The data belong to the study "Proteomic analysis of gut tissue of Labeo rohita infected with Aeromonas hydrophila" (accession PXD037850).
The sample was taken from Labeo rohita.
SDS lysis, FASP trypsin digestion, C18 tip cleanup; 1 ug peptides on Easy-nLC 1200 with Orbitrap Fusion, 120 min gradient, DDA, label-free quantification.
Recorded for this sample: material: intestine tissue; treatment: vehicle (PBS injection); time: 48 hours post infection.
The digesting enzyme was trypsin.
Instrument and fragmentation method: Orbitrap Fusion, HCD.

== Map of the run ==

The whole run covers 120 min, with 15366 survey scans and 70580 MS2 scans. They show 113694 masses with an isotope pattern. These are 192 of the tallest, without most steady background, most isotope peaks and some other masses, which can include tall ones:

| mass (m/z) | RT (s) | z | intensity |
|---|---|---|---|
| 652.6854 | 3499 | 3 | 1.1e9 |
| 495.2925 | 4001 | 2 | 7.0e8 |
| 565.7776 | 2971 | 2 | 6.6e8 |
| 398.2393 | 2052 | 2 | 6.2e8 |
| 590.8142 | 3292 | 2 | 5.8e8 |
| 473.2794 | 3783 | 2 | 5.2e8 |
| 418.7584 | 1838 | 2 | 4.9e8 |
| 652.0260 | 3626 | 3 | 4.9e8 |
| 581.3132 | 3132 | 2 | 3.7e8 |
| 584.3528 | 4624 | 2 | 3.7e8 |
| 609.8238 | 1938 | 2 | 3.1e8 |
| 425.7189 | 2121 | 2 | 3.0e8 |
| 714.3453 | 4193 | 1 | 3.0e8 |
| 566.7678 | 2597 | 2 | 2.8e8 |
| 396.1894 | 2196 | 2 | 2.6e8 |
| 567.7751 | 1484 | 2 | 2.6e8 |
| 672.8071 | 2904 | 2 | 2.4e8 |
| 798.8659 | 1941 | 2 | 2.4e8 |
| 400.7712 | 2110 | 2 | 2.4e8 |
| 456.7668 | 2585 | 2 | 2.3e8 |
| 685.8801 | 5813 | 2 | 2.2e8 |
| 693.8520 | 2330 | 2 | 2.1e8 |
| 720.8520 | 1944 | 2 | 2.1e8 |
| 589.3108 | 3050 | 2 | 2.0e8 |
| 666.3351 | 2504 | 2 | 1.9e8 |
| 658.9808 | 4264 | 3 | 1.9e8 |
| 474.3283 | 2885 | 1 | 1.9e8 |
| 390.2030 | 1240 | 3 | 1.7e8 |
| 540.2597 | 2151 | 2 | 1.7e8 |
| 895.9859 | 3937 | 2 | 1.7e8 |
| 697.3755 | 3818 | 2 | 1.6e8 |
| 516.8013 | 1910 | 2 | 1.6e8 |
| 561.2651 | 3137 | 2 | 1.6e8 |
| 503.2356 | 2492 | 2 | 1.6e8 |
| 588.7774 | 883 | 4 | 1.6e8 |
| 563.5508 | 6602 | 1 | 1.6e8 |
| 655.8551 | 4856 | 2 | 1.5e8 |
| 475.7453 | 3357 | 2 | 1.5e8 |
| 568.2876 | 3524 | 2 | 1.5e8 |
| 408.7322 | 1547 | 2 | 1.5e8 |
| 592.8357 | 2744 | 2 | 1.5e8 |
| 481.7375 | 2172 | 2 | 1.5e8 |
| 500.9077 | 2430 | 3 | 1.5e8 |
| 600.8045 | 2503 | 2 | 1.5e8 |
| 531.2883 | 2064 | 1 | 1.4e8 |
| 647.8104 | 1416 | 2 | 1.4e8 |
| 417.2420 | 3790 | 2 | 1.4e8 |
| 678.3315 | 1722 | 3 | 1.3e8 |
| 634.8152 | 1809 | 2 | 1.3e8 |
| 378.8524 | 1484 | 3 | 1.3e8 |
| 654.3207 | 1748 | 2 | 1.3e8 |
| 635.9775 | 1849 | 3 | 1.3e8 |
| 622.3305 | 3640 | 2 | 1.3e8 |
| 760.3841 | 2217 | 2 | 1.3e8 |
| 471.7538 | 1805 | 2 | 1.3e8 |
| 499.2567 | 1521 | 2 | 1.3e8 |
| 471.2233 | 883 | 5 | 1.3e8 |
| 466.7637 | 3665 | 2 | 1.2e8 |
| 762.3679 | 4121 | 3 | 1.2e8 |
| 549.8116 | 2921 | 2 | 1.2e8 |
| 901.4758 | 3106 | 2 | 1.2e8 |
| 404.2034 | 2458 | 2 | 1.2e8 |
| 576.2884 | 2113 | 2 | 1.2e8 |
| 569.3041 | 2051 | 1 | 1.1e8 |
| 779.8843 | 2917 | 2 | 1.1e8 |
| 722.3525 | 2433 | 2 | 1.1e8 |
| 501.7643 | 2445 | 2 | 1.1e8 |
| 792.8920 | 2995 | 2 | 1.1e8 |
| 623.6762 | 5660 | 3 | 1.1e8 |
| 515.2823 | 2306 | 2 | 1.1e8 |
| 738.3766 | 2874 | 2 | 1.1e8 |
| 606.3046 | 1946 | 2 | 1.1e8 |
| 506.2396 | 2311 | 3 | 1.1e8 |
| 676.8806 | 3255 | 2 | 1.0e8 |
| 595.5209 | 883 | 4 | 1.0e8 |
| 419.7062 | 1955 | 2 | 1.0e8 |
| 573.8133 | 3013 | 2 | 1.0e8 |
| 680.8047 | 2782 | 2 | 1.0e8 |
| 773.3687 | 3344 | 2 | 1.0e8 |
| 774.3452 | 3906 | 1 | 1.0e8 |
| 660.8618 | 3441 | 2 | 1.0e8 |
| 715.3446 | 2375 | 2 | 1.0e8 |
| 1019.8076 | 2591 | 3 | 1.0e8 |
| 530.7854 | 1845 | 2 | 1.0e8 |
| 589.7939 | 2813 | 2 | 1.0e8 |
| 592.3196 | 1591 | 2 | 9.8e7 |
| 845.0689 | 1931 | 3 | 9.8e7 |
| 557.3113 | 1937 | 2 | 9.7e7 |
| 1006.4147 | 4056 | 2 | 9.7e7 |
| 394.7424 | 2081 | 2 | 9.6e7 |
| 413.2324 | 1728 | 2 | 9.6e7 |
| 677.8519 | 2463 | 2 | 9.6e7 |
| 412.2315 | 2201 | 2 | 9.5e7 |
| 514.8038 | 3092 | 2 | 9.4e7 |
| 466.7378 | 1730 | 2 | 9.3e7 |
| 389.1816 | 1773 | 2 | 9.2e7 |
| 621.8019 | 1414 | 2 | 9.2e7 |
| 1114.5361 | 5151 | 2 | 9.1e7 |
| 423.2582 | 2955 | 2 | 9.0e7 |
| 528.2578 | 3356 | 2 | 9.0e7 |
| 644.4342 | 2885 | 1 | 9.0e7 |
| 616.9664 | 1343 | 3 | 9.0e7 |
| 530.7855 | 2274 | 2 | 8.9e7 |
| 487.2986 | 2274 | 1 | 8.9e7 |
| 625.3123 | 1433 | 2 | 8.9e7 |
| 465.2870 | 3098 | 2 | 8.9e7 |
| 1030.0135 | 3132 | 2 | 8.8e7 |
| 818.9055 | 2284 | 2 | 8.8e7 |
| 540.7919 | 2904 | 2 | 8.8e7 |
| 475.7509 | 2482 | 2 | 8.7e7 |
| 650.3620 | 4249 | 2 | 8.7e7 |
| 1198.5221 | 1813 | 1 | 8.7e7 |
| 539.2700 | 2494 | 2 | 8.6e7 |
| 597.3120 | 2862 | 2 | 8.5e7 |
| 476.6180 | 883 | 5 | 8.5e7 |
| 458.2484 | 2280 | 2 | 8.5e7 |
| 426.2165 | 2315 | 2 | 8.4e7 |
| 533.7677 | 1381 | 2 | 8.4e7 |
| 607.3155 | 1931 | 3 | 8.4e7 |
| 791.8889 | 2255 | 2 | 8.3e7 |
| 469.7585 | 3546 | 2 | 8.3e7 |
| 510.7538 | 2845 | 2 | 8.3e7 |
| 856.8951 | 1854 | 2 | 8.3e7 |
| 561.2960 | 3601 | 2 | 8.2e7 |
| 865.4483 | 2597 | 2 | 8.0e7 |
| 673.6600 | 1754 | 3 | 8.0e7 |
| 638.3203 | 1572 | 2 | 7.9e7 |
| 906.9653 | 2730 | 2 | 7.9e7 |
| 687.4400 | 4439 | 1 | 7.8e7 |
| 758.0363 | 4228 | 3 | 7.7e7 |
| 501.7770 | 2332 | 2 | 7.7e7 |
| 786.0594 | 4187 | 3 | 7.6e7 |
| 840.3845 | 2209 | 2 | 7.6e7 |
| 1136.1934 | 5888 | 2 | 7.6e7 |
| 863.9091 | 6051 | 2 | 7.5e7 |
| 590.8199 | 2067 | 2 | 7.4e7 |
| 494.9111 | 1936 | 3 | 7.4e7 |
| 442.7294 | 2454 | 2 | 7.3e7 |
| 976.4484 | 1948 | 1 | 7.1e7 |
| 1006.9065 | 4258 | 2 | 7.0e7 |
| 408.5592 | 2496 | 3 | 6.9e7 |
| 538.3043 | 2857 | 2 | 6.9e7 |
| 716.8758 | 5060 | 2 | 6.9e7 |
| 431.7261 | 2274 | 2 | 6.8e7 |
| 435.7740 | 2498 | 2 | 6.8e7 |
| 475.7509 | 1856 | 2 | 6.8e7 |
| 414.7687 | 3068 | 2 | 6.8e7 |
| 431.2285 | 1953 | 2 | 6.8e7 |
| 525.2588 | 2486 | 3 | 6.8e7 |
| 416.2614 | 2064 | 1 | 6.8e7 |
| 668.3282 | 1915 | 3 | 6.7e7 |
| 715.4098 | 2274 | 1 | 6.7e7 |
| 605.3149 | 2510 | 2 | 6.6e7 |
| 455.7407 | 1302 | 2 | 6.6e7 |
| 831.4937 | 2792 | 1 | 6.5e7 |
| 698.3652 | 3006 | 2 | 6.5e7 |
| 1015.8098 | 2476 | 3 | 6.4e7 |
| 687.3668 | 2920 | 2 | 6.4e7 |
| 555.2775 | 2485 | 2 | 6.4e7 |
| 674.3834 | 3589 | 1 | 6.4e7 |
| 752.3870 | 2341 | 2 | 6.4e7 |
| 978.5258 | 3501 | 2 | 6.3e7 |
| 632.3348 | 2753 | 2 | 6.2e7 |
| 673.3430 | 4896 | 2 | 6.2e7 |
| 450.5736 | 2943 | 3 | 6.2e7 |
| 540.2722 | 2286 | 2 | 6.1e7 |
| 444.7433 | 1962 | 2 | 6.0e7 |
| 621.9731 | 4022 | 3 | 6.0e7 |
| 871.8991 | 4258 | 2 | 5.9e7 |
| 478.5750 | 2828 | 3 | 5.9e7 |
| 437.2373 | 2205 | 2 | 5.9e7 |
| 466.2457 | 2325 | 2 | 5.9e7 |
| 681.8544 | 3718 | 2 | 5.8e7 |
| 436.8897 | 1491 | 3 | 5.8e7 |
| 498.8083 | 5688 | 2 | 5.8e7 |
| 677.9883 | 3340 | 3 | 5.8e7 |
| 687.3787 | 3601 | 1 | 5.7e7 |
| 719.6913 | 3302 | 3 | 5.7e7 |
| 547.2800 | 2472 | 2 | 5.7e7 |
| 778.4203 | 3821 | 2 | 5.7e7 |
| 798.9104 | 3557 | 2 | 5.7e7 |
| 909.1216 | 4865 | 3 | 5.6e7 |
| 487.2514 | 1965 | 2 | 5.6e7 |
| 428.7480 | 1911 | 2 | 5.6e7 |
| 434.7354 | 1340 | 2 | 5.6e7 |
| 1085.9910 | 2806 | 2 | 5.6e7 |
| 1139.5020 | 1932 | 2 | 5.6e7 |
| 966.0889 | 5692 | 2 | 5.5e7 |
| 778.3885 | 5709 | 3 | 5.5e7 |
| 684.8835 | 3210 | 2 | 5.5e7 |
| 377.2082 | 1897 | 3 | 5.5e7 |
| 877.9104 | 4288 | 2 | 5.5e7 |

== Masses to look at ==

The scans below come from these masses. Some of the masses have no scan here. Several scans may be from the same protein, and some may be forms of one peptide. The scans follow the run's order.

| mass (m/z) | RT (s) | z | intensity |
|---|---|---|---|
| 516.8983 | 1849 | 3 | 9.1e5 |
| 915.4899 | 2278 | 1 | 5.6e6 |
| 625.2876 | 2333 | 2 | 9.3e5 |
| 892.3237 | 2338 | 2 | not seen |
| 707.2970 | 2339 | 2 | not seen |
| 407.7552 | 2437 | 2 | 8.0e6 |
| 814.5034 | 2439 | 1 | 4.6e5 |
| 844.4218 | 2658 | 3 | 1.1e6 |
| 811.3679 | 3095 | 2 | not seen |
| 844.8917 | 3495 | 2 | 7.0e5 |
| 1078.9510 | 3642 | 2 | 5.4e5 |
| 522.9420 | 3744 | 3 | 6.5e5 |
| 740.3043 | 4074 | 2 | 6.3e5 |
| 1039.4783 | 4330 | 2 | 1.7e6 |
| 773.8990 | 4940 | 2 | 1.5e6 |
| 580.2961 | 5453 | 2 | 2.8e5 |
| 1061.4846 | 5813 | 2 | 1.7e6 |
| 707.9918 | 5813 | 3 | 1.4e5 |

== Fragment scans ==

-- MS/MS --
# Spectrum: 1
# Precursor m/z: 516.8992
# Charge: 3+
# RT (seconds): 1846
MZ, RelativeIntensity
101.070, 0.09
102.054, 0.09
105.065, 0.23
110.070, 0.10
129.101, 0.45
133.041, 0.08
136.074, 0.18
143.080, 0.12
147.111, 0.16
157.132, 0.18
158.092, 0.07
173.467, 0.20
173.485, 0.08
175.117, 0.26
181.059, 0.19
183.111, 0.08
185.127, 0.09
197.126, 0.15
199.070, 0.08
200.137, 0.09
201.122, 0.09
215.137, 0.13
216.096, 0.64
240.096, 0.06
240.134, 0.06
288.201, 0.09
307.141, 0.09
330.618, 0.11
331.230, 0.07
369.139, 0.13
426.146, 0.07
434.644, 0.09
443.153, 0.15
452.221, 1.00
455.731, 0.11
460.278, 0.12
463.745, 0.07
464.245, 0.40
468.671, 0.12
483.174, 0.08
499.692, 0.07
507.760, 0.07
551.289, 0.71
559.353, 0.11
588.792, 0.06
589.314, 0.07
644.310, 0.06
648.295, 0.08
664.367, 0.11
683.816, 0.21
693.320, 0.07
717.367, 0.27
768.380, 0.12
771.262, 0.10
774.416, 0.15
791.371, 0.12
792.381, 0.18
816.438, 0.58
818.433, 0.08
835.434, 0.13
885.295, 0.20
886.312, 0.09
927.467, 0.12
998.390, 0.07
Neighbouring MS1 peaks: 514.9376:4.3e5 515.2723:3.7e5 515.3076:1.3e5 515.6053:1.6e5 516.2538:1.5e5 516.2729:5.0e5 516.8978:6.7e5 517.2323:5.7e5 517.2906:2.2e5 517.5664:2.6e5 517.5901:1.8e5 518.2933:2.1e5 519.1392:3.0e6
Proposed peptides:
1) C(cam)QHGC(cam)QNLVGGYR (0.99)
From: Fibrillin-1 (ROHU_027527, A0A498M6Z5)
Labelled peaks: y1 = 175.12; y4 = 452.22; y5 = 551.29; y6 = 664.37; b3 = 426.15; b4 = 483.17; b6 = 771.26; b7 = 885.30; b7++ = 443.15; b8 = 998.39; b8++ = 499.69; y1-NH3 = 158.09; b7-NH3++ = 434.64; a1 = 133.04; immonium Q = 101.07; immonium H = 110.07; immonium Y = 136.07

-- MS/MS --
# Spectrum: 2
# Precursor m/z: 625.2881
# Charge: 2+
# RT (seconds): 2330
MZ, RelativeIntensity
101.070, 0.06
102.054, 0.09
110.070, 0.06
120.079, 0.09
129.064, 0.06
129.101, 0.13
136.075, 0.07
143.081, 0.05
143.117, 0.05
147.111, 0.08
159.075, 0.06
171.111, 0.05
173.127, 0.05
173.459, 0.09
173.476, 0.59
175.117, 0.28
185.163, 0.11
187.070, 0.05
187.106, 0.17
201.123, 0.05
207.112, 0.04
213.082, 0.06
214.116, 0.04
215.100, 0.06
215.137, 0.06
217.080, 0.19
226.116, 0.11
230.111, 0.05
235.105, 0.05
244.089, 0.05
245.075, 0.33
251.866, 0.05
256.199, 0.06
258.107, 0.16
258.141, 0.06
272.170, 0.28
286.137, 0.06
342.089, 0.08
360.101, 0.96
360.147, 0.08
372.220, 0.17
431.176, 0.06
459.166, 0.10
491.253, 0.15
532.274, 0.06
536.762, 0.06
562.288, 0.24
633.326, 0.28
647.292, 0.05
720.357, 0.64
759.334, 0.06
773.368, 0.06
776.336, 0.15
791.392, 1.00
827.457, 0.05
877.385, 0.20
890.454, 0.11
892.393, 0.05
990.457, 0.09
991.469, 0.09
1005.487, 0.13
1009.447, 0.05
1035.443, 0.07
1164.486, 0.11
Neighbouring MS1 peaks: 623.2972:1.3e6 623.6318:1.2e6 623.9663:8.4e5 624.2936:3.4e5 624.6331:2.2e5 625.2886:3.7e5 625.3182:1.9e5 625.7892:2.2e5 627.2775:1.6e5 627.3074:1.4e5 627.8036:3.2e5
Proposed peptides:
1) DEDVASAASSAAR (0.99)
From: ferroxidase (ROHU_016660, A0A498NJB5)
Labelled peaks: y1 = 175.12; y5 = 491.25; y6 = 562.29; y7 = 633.33; y8 = 720.36; y9 = 791.39; y10 = 890.45; y11 = 1005.49; b2 = 245.08; b3 = 360.10; b4 = 459.17; b3-H2O = 342.09; a2 = 217.08; a4 = 431.18; int(AA) = 143.08; int(VA-CO) = 143.12; int(AS) = 159.08; int(VA) = 171.11; int(DV-CO) = 187.11; int(DV) = 215.10; int(ASA) = 230.11; int(VAS) = 258.14; int(DVA) = 286.14; immonium E = 102.05

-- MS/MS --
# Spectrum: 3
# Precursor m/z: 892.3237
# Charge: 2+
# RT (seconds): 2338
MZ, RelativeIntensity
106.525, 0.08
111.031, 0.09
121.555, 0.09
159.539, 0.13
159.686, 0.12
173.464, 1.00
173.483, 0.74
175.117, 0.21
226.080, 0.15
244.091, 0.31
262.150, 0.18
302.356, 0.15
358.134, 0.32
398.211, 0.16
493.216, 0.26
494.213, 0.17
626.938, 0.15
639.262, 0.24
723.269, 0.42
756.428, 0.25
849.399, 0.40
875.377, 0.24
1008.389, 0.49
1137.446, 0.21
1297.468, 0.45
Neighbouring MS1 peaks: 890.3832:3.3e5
Proposed peptides:
1) DQNEC(cam)EDGLDDC(cam)ASR (0.90)
From: Fibrillin-1 (ROHU_027527, A0A498M6Z5)
Labelled peaks: y1 = 175.12; y2 = 262.15; y4 = 493.22; y6 = 723.27; y9 = 1008.39; y10 = 1137.45; y11 = 1297.47; b2 = 244.09; b3 = 358.13; y8-H2O = 875.38; b2-H2O = 226.08

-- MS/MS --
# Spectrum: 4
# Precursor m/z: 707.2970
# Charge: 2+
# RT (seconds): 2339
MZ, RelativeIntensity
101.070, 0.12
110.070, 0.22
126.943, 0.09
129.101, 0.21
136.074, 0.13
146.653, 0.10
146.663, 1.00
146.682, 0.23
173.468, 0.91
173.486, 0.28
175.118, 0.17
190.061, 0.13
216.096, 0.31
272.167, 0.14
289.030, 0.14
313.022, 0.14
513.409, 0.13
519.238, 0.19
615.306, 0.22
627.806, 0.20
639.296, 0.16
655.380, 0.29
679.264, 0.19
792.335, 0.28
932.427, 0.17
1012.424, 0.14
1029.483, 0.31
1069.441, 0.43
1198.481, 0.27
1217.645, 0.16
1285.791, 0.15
Proposed peptides:
1) NTEGGYLC(cam)SC(cam)PR (0.99)
From: Fibrillin-1 (ROHU_027527, A0A498M6Z5)
Labelled peaks: y1 = 175.12; y2 = 272.17; y4 = 519.24; y5 = 679.26; y6 = 792.34; y8 = 1012.42; y9 = 1069.44; y10 = 1198.48; b2 = 216.10; immonium Y = 136.07

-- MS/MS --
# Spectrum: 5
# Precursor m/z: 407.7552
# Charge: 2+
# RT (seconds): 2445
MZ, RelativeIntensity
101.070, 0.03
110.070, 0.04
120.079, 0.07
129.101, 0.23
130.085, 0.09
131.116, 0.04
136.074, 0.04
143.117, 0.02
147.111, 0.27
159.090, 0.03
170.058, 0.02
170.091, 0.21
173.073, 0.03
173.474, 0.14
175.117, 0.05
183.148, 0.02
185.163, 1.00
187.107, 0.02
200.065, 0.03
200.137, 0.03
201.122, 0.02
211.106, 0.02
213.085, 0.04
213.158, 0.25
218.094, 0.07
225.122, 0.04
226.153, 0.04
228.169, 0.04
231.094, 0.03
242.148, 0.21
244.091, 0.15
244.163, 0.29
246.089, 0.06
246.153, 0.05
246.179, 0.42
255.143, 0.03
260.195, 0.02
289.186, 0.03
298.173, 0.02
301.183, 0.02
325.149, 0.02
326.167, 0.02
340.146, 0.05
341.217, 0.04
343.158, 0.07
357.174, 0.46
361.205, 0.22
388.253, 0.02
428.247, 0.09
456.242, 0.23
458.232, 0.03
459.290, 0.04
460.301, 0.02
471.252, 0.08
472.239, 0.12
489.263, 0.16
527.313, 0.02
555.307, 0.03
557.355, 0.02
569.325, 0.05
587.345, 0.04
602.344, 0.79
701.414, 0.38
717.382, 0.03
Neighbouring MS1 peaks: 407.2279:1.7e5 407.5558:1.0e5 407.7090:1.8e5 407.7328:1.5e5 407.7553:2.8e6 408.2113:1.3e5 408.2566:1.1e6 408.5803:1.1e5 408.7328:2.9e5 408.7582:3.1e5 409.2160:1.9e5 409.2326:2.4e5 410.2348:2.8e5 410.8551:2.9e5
Proposed peptides:
1) IVLQDVK (0.99)
From: ferroxidase (ROHU_016660, A0A498NJB5)
Labelled peaks: y1 = 147.11; y2 = 246.18; y3 = 361.21; y4 = 489.26; y5 = 602.34; y6 = 701.41; b2 = 213.16; b5 = 569.33; y1-H2O = 129.10; y1-NH3 = 130.09; y2-H2O = 228.17; y4-H2O = 471.25; y4-NH3 = 472.24; a2 = 185.16; int(LQ) = 242.15; int(QD) = 244.09; int(VLQ) = 341.22; int(QDV) = 343.16; int(LQD) = 357.17; int(VLQD) = 456.24; immonium Q = 101.07

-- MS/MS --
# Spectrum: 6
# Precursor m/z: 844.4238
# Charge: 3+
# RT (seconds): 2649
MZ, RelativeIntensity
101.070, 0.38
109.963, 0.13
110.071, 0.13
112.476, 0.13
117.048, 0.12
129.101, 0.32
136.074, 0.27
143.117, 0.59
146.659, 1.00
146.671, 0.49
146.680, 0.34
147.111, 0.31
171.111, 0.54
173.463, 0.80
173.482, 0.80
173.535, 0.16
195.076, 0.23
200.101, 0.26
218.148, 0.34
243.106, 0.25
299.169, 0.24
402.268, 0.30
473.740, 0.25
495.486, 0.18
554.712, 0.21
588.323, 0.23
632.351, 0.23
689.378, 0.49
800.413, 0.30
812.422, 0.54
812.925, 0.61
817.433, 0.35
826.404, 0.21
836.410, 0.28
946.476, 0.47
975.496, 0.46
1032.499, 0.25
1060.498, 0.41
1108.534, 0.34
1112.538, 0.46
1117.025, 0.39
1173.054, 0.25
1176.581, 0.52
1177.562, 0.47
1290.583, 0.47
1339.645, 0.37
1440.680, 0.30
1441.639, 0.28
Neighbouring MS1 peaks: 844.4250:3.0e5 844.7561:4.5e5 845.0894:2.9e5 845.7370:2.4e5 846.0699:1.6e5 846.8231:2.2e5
Proposed peptides:
1) VAQNSQVNHLTYSGSQQTGEALAK (0.90)
From: ferroxidase (ROHU_016660, A0A498NJB5)
Labelled peaks: y1 = 147.11; y2 = 218.15; y4 = 402.27; y6 = 588.32; y7 = 689.38; y8 = 817.43; y12 = 1176.58; y13 = 1339.65; y14 = 1440.68; y21++ = 1117.03; b2 = 171.11; b3 = 299.17; y1-H2O = 129.10; y8-NH3 = 800.41; a2 = 143.12; immonium Q = 101.07; immonium H = 110.07; immonium Y = 136.07

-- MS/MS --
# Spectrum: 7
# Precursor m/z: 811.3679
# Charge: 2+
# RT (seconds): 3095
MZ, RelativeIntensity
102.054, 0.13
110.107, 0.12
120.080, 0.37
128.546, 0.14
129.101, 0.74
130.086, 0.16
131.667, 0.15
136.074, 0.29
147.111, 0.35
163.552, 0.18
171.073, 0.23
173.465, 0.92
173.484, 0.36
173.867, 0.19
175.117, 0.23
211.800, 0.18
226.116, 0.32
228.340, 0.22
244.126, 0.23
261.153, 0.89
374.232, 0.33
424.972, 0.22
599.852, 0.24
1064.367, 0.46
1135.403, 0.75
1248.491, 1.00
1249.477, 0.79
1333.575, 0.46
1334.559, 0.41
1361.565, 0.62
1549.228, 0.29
Proposed peptides:
1) (pyro)-QNYDRDC(cam)EALINK (0.90)
From: ferroxidase (ROHU_016660, A0A498NJB5)
Labelled peaks: y1 = 147.11; y2 = 261.15; y3 = 374.23; b8 = 1064.37; b9 = 1135.40; b10 = 1248.49; b11 = 1361.57; y1-H2O = 129.10; y1-NH3 = 130.09; y2-NH3 = 244.13; a11 = 1333.58; immonium E = 102.05; immonium Y = 136.07

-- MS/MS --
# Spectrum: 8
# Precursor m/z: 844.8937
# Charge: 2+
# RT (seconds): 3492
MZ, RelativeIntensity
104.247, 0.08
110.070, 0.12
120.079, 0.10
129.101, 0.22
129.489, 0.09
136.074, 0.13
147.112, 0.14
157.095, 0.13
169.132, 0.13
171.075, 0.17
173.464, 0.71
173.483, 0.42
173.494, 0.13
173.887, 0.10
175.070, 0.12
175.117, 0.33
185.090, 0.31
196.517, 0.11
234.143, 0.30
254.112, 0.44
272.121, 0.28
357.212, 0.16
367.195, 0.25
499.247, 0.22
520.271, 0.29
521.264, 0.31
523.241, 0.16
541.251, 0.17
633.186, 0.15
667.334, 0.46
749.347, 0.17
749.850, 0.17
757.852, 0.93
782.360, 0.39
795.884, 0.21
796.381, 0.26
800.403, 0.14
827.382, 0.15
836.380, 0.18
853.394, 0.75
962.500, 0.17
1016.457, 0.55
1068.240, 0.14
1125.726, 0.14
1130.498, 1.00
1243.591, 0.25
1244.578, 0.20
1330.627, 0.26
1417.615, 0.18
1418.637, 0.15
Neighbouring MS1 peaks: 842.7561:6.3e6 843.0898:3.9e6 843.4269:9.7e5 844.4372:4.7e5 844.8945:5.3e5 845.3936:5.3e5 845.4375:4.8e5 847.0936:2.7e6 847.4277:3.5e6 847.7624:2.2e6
Proposed peptides:
1) SSPSSINYADFGSAASK (0.99)
From: ferroxidase (ROHU_016660, A0A498NJB5)
Labelled peaks: y1 = 147.11; y2 = 234.14; y6 = 520.27; y7 = 667.33; y8 = 782.36; y9 = 853.39; y10 = 1016.46; y11 = 1130.50; y12 = 1243.59; y15++ = 757.85; b2 = 175.07; b3 = 272.12; y1-H2O = 129.10; b3-H2O = 254.11; b6-H2O = 541.25; int(SP-CO) = 157.10; int(SP) = 185.09; int(PSSIN) = 499.25; immonium F = 120.08; immonium Y = 136.07

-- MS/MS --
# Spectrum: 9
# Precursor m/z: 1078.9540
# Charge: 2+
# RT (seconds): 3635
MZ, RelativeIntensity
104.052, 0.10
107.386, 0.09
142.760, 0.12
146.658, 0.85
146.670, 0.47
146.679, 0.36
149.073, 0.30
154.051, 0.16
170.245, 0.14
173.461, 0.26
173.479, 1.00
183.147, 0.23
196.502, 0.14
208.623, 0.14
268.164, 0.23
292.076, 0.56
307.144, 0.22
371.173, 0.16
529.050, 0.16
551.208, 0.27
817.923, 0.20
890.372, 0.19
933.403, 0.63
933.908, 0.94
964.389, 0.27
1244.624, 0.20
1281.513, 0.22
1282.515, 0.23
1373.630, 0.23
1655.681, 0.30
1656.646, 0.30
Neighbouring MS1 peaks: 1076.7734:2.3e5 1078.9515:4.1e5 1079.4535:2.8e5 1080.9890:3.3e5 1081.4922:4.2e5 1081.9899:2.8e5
Proposed peptides:
1) MC(cam)PLGPGYTTDGQDIDEC(cam)K (0.90)
From: Fibrillin-1 (ROHU_027527, A0A498M6Z5)
Labelled peaks: y2 = 307.14; y4 = 551.21; y8 = 964.39; y11 = 1281.51; y15 = 1655.68; y17++ = 933.40; b2 = 292.08; int(PLG) = 268.16; int(C(cam)PL) = 371.17; immonium M = 104.05; y17++ isotope = 933.91; y11 isotope = 1282.52

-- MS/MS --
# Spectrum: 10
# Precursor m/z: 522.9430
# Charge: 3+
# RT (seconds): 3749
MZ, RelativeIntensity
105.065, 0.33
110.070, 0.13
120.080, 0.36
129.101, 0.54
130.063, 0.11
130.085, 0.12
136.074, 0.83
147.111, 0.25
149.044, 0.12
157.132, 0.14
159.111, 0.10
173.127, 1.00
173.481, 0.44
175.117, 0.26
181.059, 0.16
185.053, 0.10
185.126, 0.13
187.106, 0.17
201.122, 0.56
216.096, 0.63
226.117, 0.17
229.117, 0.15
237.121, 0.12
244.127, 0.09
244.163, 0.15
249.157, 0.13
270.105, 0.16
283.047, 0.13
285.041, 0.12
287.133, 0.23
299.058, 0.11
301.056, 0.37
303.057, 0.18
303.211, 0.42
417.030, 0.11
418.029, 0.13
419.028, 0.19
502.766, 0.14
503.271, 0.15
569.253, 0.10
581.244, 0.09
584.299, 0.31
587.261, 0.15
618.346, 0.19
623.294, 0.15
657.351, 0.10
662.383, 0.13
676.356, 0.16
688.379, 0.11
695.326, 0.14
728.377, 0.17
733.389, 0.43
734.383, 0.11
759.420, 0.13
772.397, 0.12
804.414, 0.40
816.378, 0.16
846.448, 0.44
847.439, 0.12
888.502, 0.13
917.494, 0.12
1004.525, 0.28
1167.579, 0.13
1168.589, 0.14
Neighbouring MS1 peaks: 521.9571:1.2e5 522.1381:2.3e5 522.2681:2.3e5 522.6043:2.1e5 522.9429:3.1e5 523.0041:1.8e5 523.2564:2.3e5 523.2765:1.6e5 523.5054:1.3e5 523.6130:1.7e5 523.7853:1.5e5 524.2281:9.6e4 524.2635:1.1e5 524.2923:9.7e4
Proposed peptides:
1) SQALYSLADSLDKR (0.99)
From: ferroxidase (ROHU_016660, A0A498NJB5)
Labelled peaks: y1 = 175.12; y2 = 303.21; y5 = 618.35; y7 = 804.41; y8 = 917.49; y9 = 1004.53; y9++ = 502.77; y10 = 1167.58; y10++ = 584.30; y12++ = 676.36; b2 = 216.10; b3 = 287.13; b3-NH3 = 270.11; immonium Y = 136.07; y9++ isotope = 503.27; y10 isotope = 1168.59

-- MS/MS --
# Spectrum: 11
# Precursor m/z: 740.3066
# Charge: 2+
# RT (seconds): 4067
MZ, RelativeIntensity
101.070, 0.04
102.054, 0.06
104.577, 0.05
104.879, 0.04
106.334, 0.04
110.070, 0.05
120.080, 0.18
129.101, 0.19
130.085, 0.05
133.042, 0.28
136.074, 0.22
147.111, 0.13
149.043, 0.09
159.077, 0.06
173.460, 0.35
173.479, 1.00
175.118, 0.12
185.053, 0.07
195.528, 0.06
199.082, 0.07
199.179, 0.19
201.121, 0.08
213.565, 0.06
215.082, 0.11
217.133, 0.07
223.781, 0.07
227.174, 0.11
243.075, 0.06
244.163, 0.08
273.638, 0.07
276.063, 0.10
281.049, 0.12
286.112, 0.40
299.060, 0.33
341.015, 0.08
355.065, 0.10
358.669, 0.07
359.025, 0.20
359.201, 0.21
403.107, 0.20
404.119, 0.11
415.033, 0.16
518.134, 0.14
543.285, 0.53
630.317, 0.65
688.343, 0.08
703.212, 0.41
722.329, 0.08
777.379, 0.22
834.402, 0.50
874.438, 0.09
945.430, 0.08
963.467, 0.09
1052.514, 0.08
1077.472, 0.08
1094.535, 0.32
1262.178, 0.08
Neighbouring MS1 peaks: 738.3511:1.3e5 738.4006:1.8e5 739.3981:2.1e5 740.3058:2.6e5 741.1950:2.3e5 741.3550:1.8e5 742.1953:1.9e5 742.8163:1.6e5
Proposed peptides:
1) C(pyrocam)VC(cam)DQGFSPSPSR (0.75)
From: Fibrillin-1 (ROHU_027527, A0A498M6Z5), if the peptide is right
Labelled peaks: y1 = 175.12; y3 = 359.20; y5 = 543.29; y6 = 630.32; y7 = 777.38; y8 = 834.40; b2 = 243.08; b3 = 403.11; b4 = 518.13; b6 = 703.21; y9-NH3 = 945.43; a2 = 215.08; int(C(cam)DQ) = 404.12; immonium Q = 101.07; immonium F = 120.08; immonium C(cam) = 133.04

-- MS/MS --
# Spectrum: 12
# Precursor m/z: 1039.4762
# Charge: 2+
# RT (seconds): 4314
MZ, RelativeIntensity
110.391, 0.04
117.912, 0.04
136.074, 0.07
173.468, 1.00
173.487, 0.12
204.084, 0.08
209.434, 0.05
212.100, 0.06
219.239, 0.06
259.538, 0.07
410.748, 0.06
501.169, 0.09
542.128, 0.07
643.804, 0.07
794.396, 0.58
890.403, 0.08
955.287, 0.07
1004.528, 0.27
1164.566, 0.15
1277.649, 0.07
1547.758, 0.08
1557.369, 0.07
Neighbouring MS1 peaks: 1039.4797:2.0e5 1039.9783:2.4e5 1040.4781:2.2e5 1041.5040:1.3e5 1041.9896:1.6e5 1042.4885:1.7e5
Proposed peptides:
1) GWGPNC(cam)ELC(cam)PLPGTTQYK (0.60)
From: Fibrillin-1 (ROHU_027527, A0A498M6Z5), if the peptide is right
Labelled peaks: y7 = 794.40; y9 = 1004.53; y10 = 1164.57; y11 = 1277.65; immonium Y = 136.07

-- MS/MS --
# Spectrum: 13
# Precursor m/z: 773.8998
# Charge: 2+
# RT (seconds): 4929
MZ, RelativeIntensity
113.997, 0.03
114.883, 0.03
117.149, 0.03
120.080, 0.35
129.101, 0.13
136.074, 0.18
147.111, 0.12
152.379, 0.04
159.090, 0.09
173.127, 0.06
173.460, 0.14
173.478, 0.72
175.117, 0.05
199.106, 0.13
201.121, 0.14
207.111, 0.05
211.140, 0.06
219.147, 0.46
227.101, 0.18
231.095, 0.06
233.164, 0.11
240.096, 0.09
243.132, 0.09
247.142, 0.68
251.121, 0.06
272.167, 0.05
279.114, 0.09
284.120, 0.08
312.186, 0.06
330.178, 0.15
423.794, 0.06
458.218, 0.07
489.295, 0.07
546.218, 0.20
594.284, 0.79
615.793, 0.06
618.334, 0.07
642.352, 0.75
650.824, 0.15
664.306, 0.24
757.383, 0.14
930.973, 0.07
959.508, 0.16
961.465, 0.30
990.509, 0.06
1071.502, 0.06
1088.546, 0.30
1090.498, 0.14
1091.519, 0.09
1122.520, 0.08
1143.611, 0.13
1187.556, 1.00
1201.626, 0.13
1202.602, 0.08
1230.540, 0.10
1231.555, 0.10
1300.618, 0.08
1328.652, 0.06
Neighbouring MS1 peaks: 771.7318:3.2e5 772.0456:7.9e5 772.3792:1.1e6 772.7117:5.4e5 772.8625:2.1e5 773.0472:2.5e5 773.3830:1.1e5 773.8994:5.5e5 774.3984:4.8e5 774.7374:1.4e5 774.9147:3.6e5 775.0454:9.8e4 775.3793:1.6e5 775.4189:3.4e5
Proposed peptides:
1) FVIPEGFDPSSVPR (0.99)
From: ferroxidase (ROHU_016660, A0A498NJB5)
Labelled peaks: y1 = 175.12; y2 = 272.17; y6 = 642.35; y7 = 757.38; y9 = 961.47; y10 = 1090.50; y11 = 1187.56; y11++ = 594.28; y12++ = 650.82; b2 = 247.14; b10-H2O = 1071.50; a2 = 219.15; int(PE-CO) = 199.11; int(PE) = 227.10; int(PEG) = 284.12; int(PEGFD) = 546.22; immonium F = 120.08

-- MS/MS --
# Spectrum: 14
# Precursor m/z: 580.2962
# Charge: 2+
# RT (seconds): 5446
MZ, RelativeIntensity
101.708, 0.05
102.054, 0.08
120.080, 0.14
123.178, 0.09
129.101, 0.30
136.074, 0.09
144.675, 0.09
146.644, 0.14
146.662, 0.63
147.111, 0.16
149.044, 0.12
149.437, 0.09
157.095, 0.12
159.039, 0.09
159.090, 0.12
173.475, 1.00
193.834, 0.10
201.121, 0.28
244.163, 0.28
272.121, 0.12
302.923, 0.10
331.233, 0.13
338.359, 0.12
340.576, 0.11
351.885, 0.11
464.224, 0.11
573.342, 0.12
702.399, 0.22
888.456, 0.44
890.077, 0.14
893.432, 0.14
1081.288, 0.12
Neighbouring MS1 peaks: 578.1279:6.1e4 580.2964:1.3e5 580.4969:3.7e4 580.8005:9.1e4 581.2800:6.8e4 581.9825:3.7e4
Proposed peptides: not identified

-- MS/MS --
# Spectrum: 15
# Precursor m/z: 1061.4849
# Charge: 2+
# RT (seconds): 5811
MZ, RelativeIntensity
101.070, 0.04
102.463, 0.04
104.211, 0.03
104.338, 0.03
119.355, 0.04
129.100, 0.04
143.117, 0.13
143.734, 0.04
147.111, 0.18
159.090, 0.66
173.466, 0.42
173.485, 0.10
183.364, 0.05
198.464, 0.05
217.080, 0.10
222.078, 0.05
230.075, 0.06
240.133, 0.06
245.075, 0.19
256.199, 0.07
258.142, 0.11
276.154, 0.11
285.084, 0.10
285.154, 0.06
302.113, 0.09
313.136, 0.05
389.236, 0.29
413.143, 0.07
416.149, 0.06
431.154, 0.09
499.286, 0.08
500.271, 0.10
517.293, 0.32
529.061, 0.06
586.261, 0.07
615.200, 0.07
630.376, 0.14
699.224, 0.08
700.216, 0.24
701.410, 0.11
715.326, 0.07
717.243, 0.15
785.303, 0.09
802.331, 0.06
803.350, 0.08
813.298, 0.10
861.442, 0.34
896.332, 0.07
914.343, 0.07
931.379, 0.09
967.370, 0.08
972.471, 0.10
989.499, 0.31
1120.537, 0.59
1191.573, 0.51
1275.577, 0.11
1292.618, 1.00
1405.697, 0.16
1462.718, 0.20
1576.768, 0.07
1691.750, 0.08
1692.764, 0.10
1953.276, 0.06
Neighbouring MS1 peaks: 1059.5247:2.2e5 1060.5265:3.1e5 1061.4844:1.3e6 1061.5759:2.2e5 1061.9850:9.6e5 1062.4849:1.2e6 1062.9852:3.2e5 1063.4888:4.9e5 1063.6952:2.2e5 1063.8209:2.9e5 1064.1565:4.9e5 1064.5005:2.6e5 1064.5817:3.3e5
Proposed peptides:
1) DEWDNGLTAMQC(cam)ALQLEK (0.99)
From: ferroxidase (ROHU_016660, A0A498NJB5)
Labelled peaks: y1 = 147.11; y2 = 276.15; y3 = 389.24; y4 = 517.29; y5 = 630.38; y6 = 701.41; y7 = 861.44; y8 = 989.50; y9 = 1120.54; y10 = 1191.57; y11 = 1292.62; y12 = 1405.70; y13 = 1462.72; y14 = 1576.77; b2 = 245.08; b3 = 431.15; b6 = 717.24; b8 = 931.38; y1-H2O = 129.10; y2-H2O = 258.14; y4-H2O = 499.29; y4-NH3 = 500.27; y8-NH3 = 972.47; b3-H2O = 413.14; b6-H2O = 699.22; b6-NH3 = 700.22; b7-NH3 = 813.30; b8-NH3 = 914.34; a2 = 217.08; int(DN) = 230.08; int(NGL) = 285.15; int(WD) = 302.11; int(WDN) = 416.15; immonium Q = 101.07; immonium W = 159.09

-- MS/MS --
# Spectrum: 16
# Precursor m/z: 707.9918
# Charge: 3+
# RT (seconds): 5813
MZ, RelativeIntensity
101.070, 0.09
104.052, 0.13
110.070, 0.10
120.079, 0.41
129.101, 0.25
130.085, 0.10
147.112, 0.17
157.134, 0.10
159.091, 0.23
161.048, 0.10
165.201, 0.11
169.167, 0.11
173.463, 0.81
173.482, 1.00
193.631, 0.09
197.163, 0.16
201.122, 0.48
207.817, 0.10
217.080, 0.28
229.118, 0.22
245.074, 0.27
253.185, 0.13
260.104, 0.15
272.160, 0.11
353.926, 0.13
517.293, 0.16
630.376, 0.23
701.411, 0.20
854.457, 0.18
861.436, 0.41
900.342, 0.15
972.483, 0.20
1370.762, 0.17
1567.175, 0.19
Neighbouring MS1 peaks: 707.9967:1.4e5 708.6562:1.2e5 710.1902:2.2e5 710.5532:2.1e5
The same neutral mass as scan 15, in a different charge state and at about the same time. The peaks in common include scan 15's b2, y1, y4, y5, y6 and y7.
Proposed peptides:
1) DEWDNGLTAMQC(cam)ALQLEK (0.90)
From: ferroxidase (ROHU_016660, A0A498NJB5)
Labelled peaks: y1 = 147.11; y4 = 517.29; y5 = 630.38; y6 = 701.41; y7 = 861.44; b2 = 245.07; y1-H2O = 129.10; y1-NH3 = 130.09; a2 = 217.08; int(GLT) = 272.16; immonium Q = 101.07; immonium M = 104.05; immonium W = 159.09

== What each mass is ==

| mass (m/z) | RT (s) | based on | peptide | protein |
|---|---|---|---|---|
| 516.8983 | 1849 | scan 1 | C(cam)QHGC(cam)QNLVGGYR | Fibrillin-1 (A0A498M6Z5) |
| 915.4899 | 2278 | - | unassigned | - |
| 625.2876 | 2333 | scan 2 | DEDVASAASSAAR | ferroxidase (A0A498NJB5) |
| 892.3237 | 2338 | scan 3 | DQNEC(cam)EDGLDDC(cam)ASR | Fibrillin-1 (A0A498M6Z5) |
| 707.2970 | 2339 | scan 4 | NTEGGYLC(cam)SC(cam)PR | Fibrillin-1 (A0A498M6Z5) |
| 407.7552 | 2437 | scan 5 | IVLQDVK | ferroxidase (A0A498NJB5) |
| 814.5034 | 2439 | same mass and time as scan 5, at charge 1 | IVLQDVK | ferroxidase (A0A498NJB5) |
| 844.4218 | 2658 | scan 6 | VAQNSQVNHLTYSGSQQTGEALAK | ferroxidase (A0A498NJB5) |
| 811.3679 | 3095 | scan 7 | (pyro)-QNYDRDC(cam)EALINK | ferroxidase (A0A498NJB5) |
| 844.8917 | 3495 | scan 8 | SSPSSINYADFGSAASK | ferroxidase (A0A498NJB5) |
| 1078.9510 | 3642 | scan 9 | MC(cam)PLGPGYTTDGQDIDEC(cam)K | Fibrillin-1 (A0A498M6Z5) |
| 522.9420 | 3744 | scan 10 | SQALYSLADSLDKR | ferroxidase (A0A498NJB5) |
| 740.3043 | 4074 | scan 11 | C(pyrocam)VC(cam)DQGFSPSPSR (uncertain) | Fibrillin-1 (A0A498M6Z5), if the peptide is right |
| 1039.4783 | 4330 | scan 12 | GWGPNC(cam)ELC(cam)PLPGTTQYK (uncertain) | Fibrillin-1 (A0A498M6Z5), if the peptide is right |
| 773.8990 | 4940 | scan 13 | FVIPEGFDPSSVPR | ferroxidase (A0A498NJB5) |
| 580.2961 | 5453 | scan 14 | unassigned | - |
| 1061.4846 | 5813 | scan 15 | DEWDNGLTAMQC(cam)ALQLEK | ferroxidase (A0A498NJB5) |
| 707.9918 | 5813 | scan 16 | DEWDNGLTAMQC(cam)ALQLEK | ferroxidase (A0A498NJB5) |

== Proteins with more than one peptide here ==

- Scans 1, 3, 4 and 9: 4 peptides of Fibrillin-1 (ROHU_027527, A0A498M6Z5). These scans cover residues 2031-2045, 2172-2190, 2244-2255 and 2315-2327 of its 2589 residues. Scans 11 and 12 may belong here too.
- Scans 2, 5, 6, 7, 8, 10, 13, 15 and 16: 8 peptides of ferroxidase (ROHU_016660, A0A498NJB5). These scans cover residues 59-71, 215-238, 467-497, 560-573, 721-733, 791-797 and 802-819 of its 891 residues.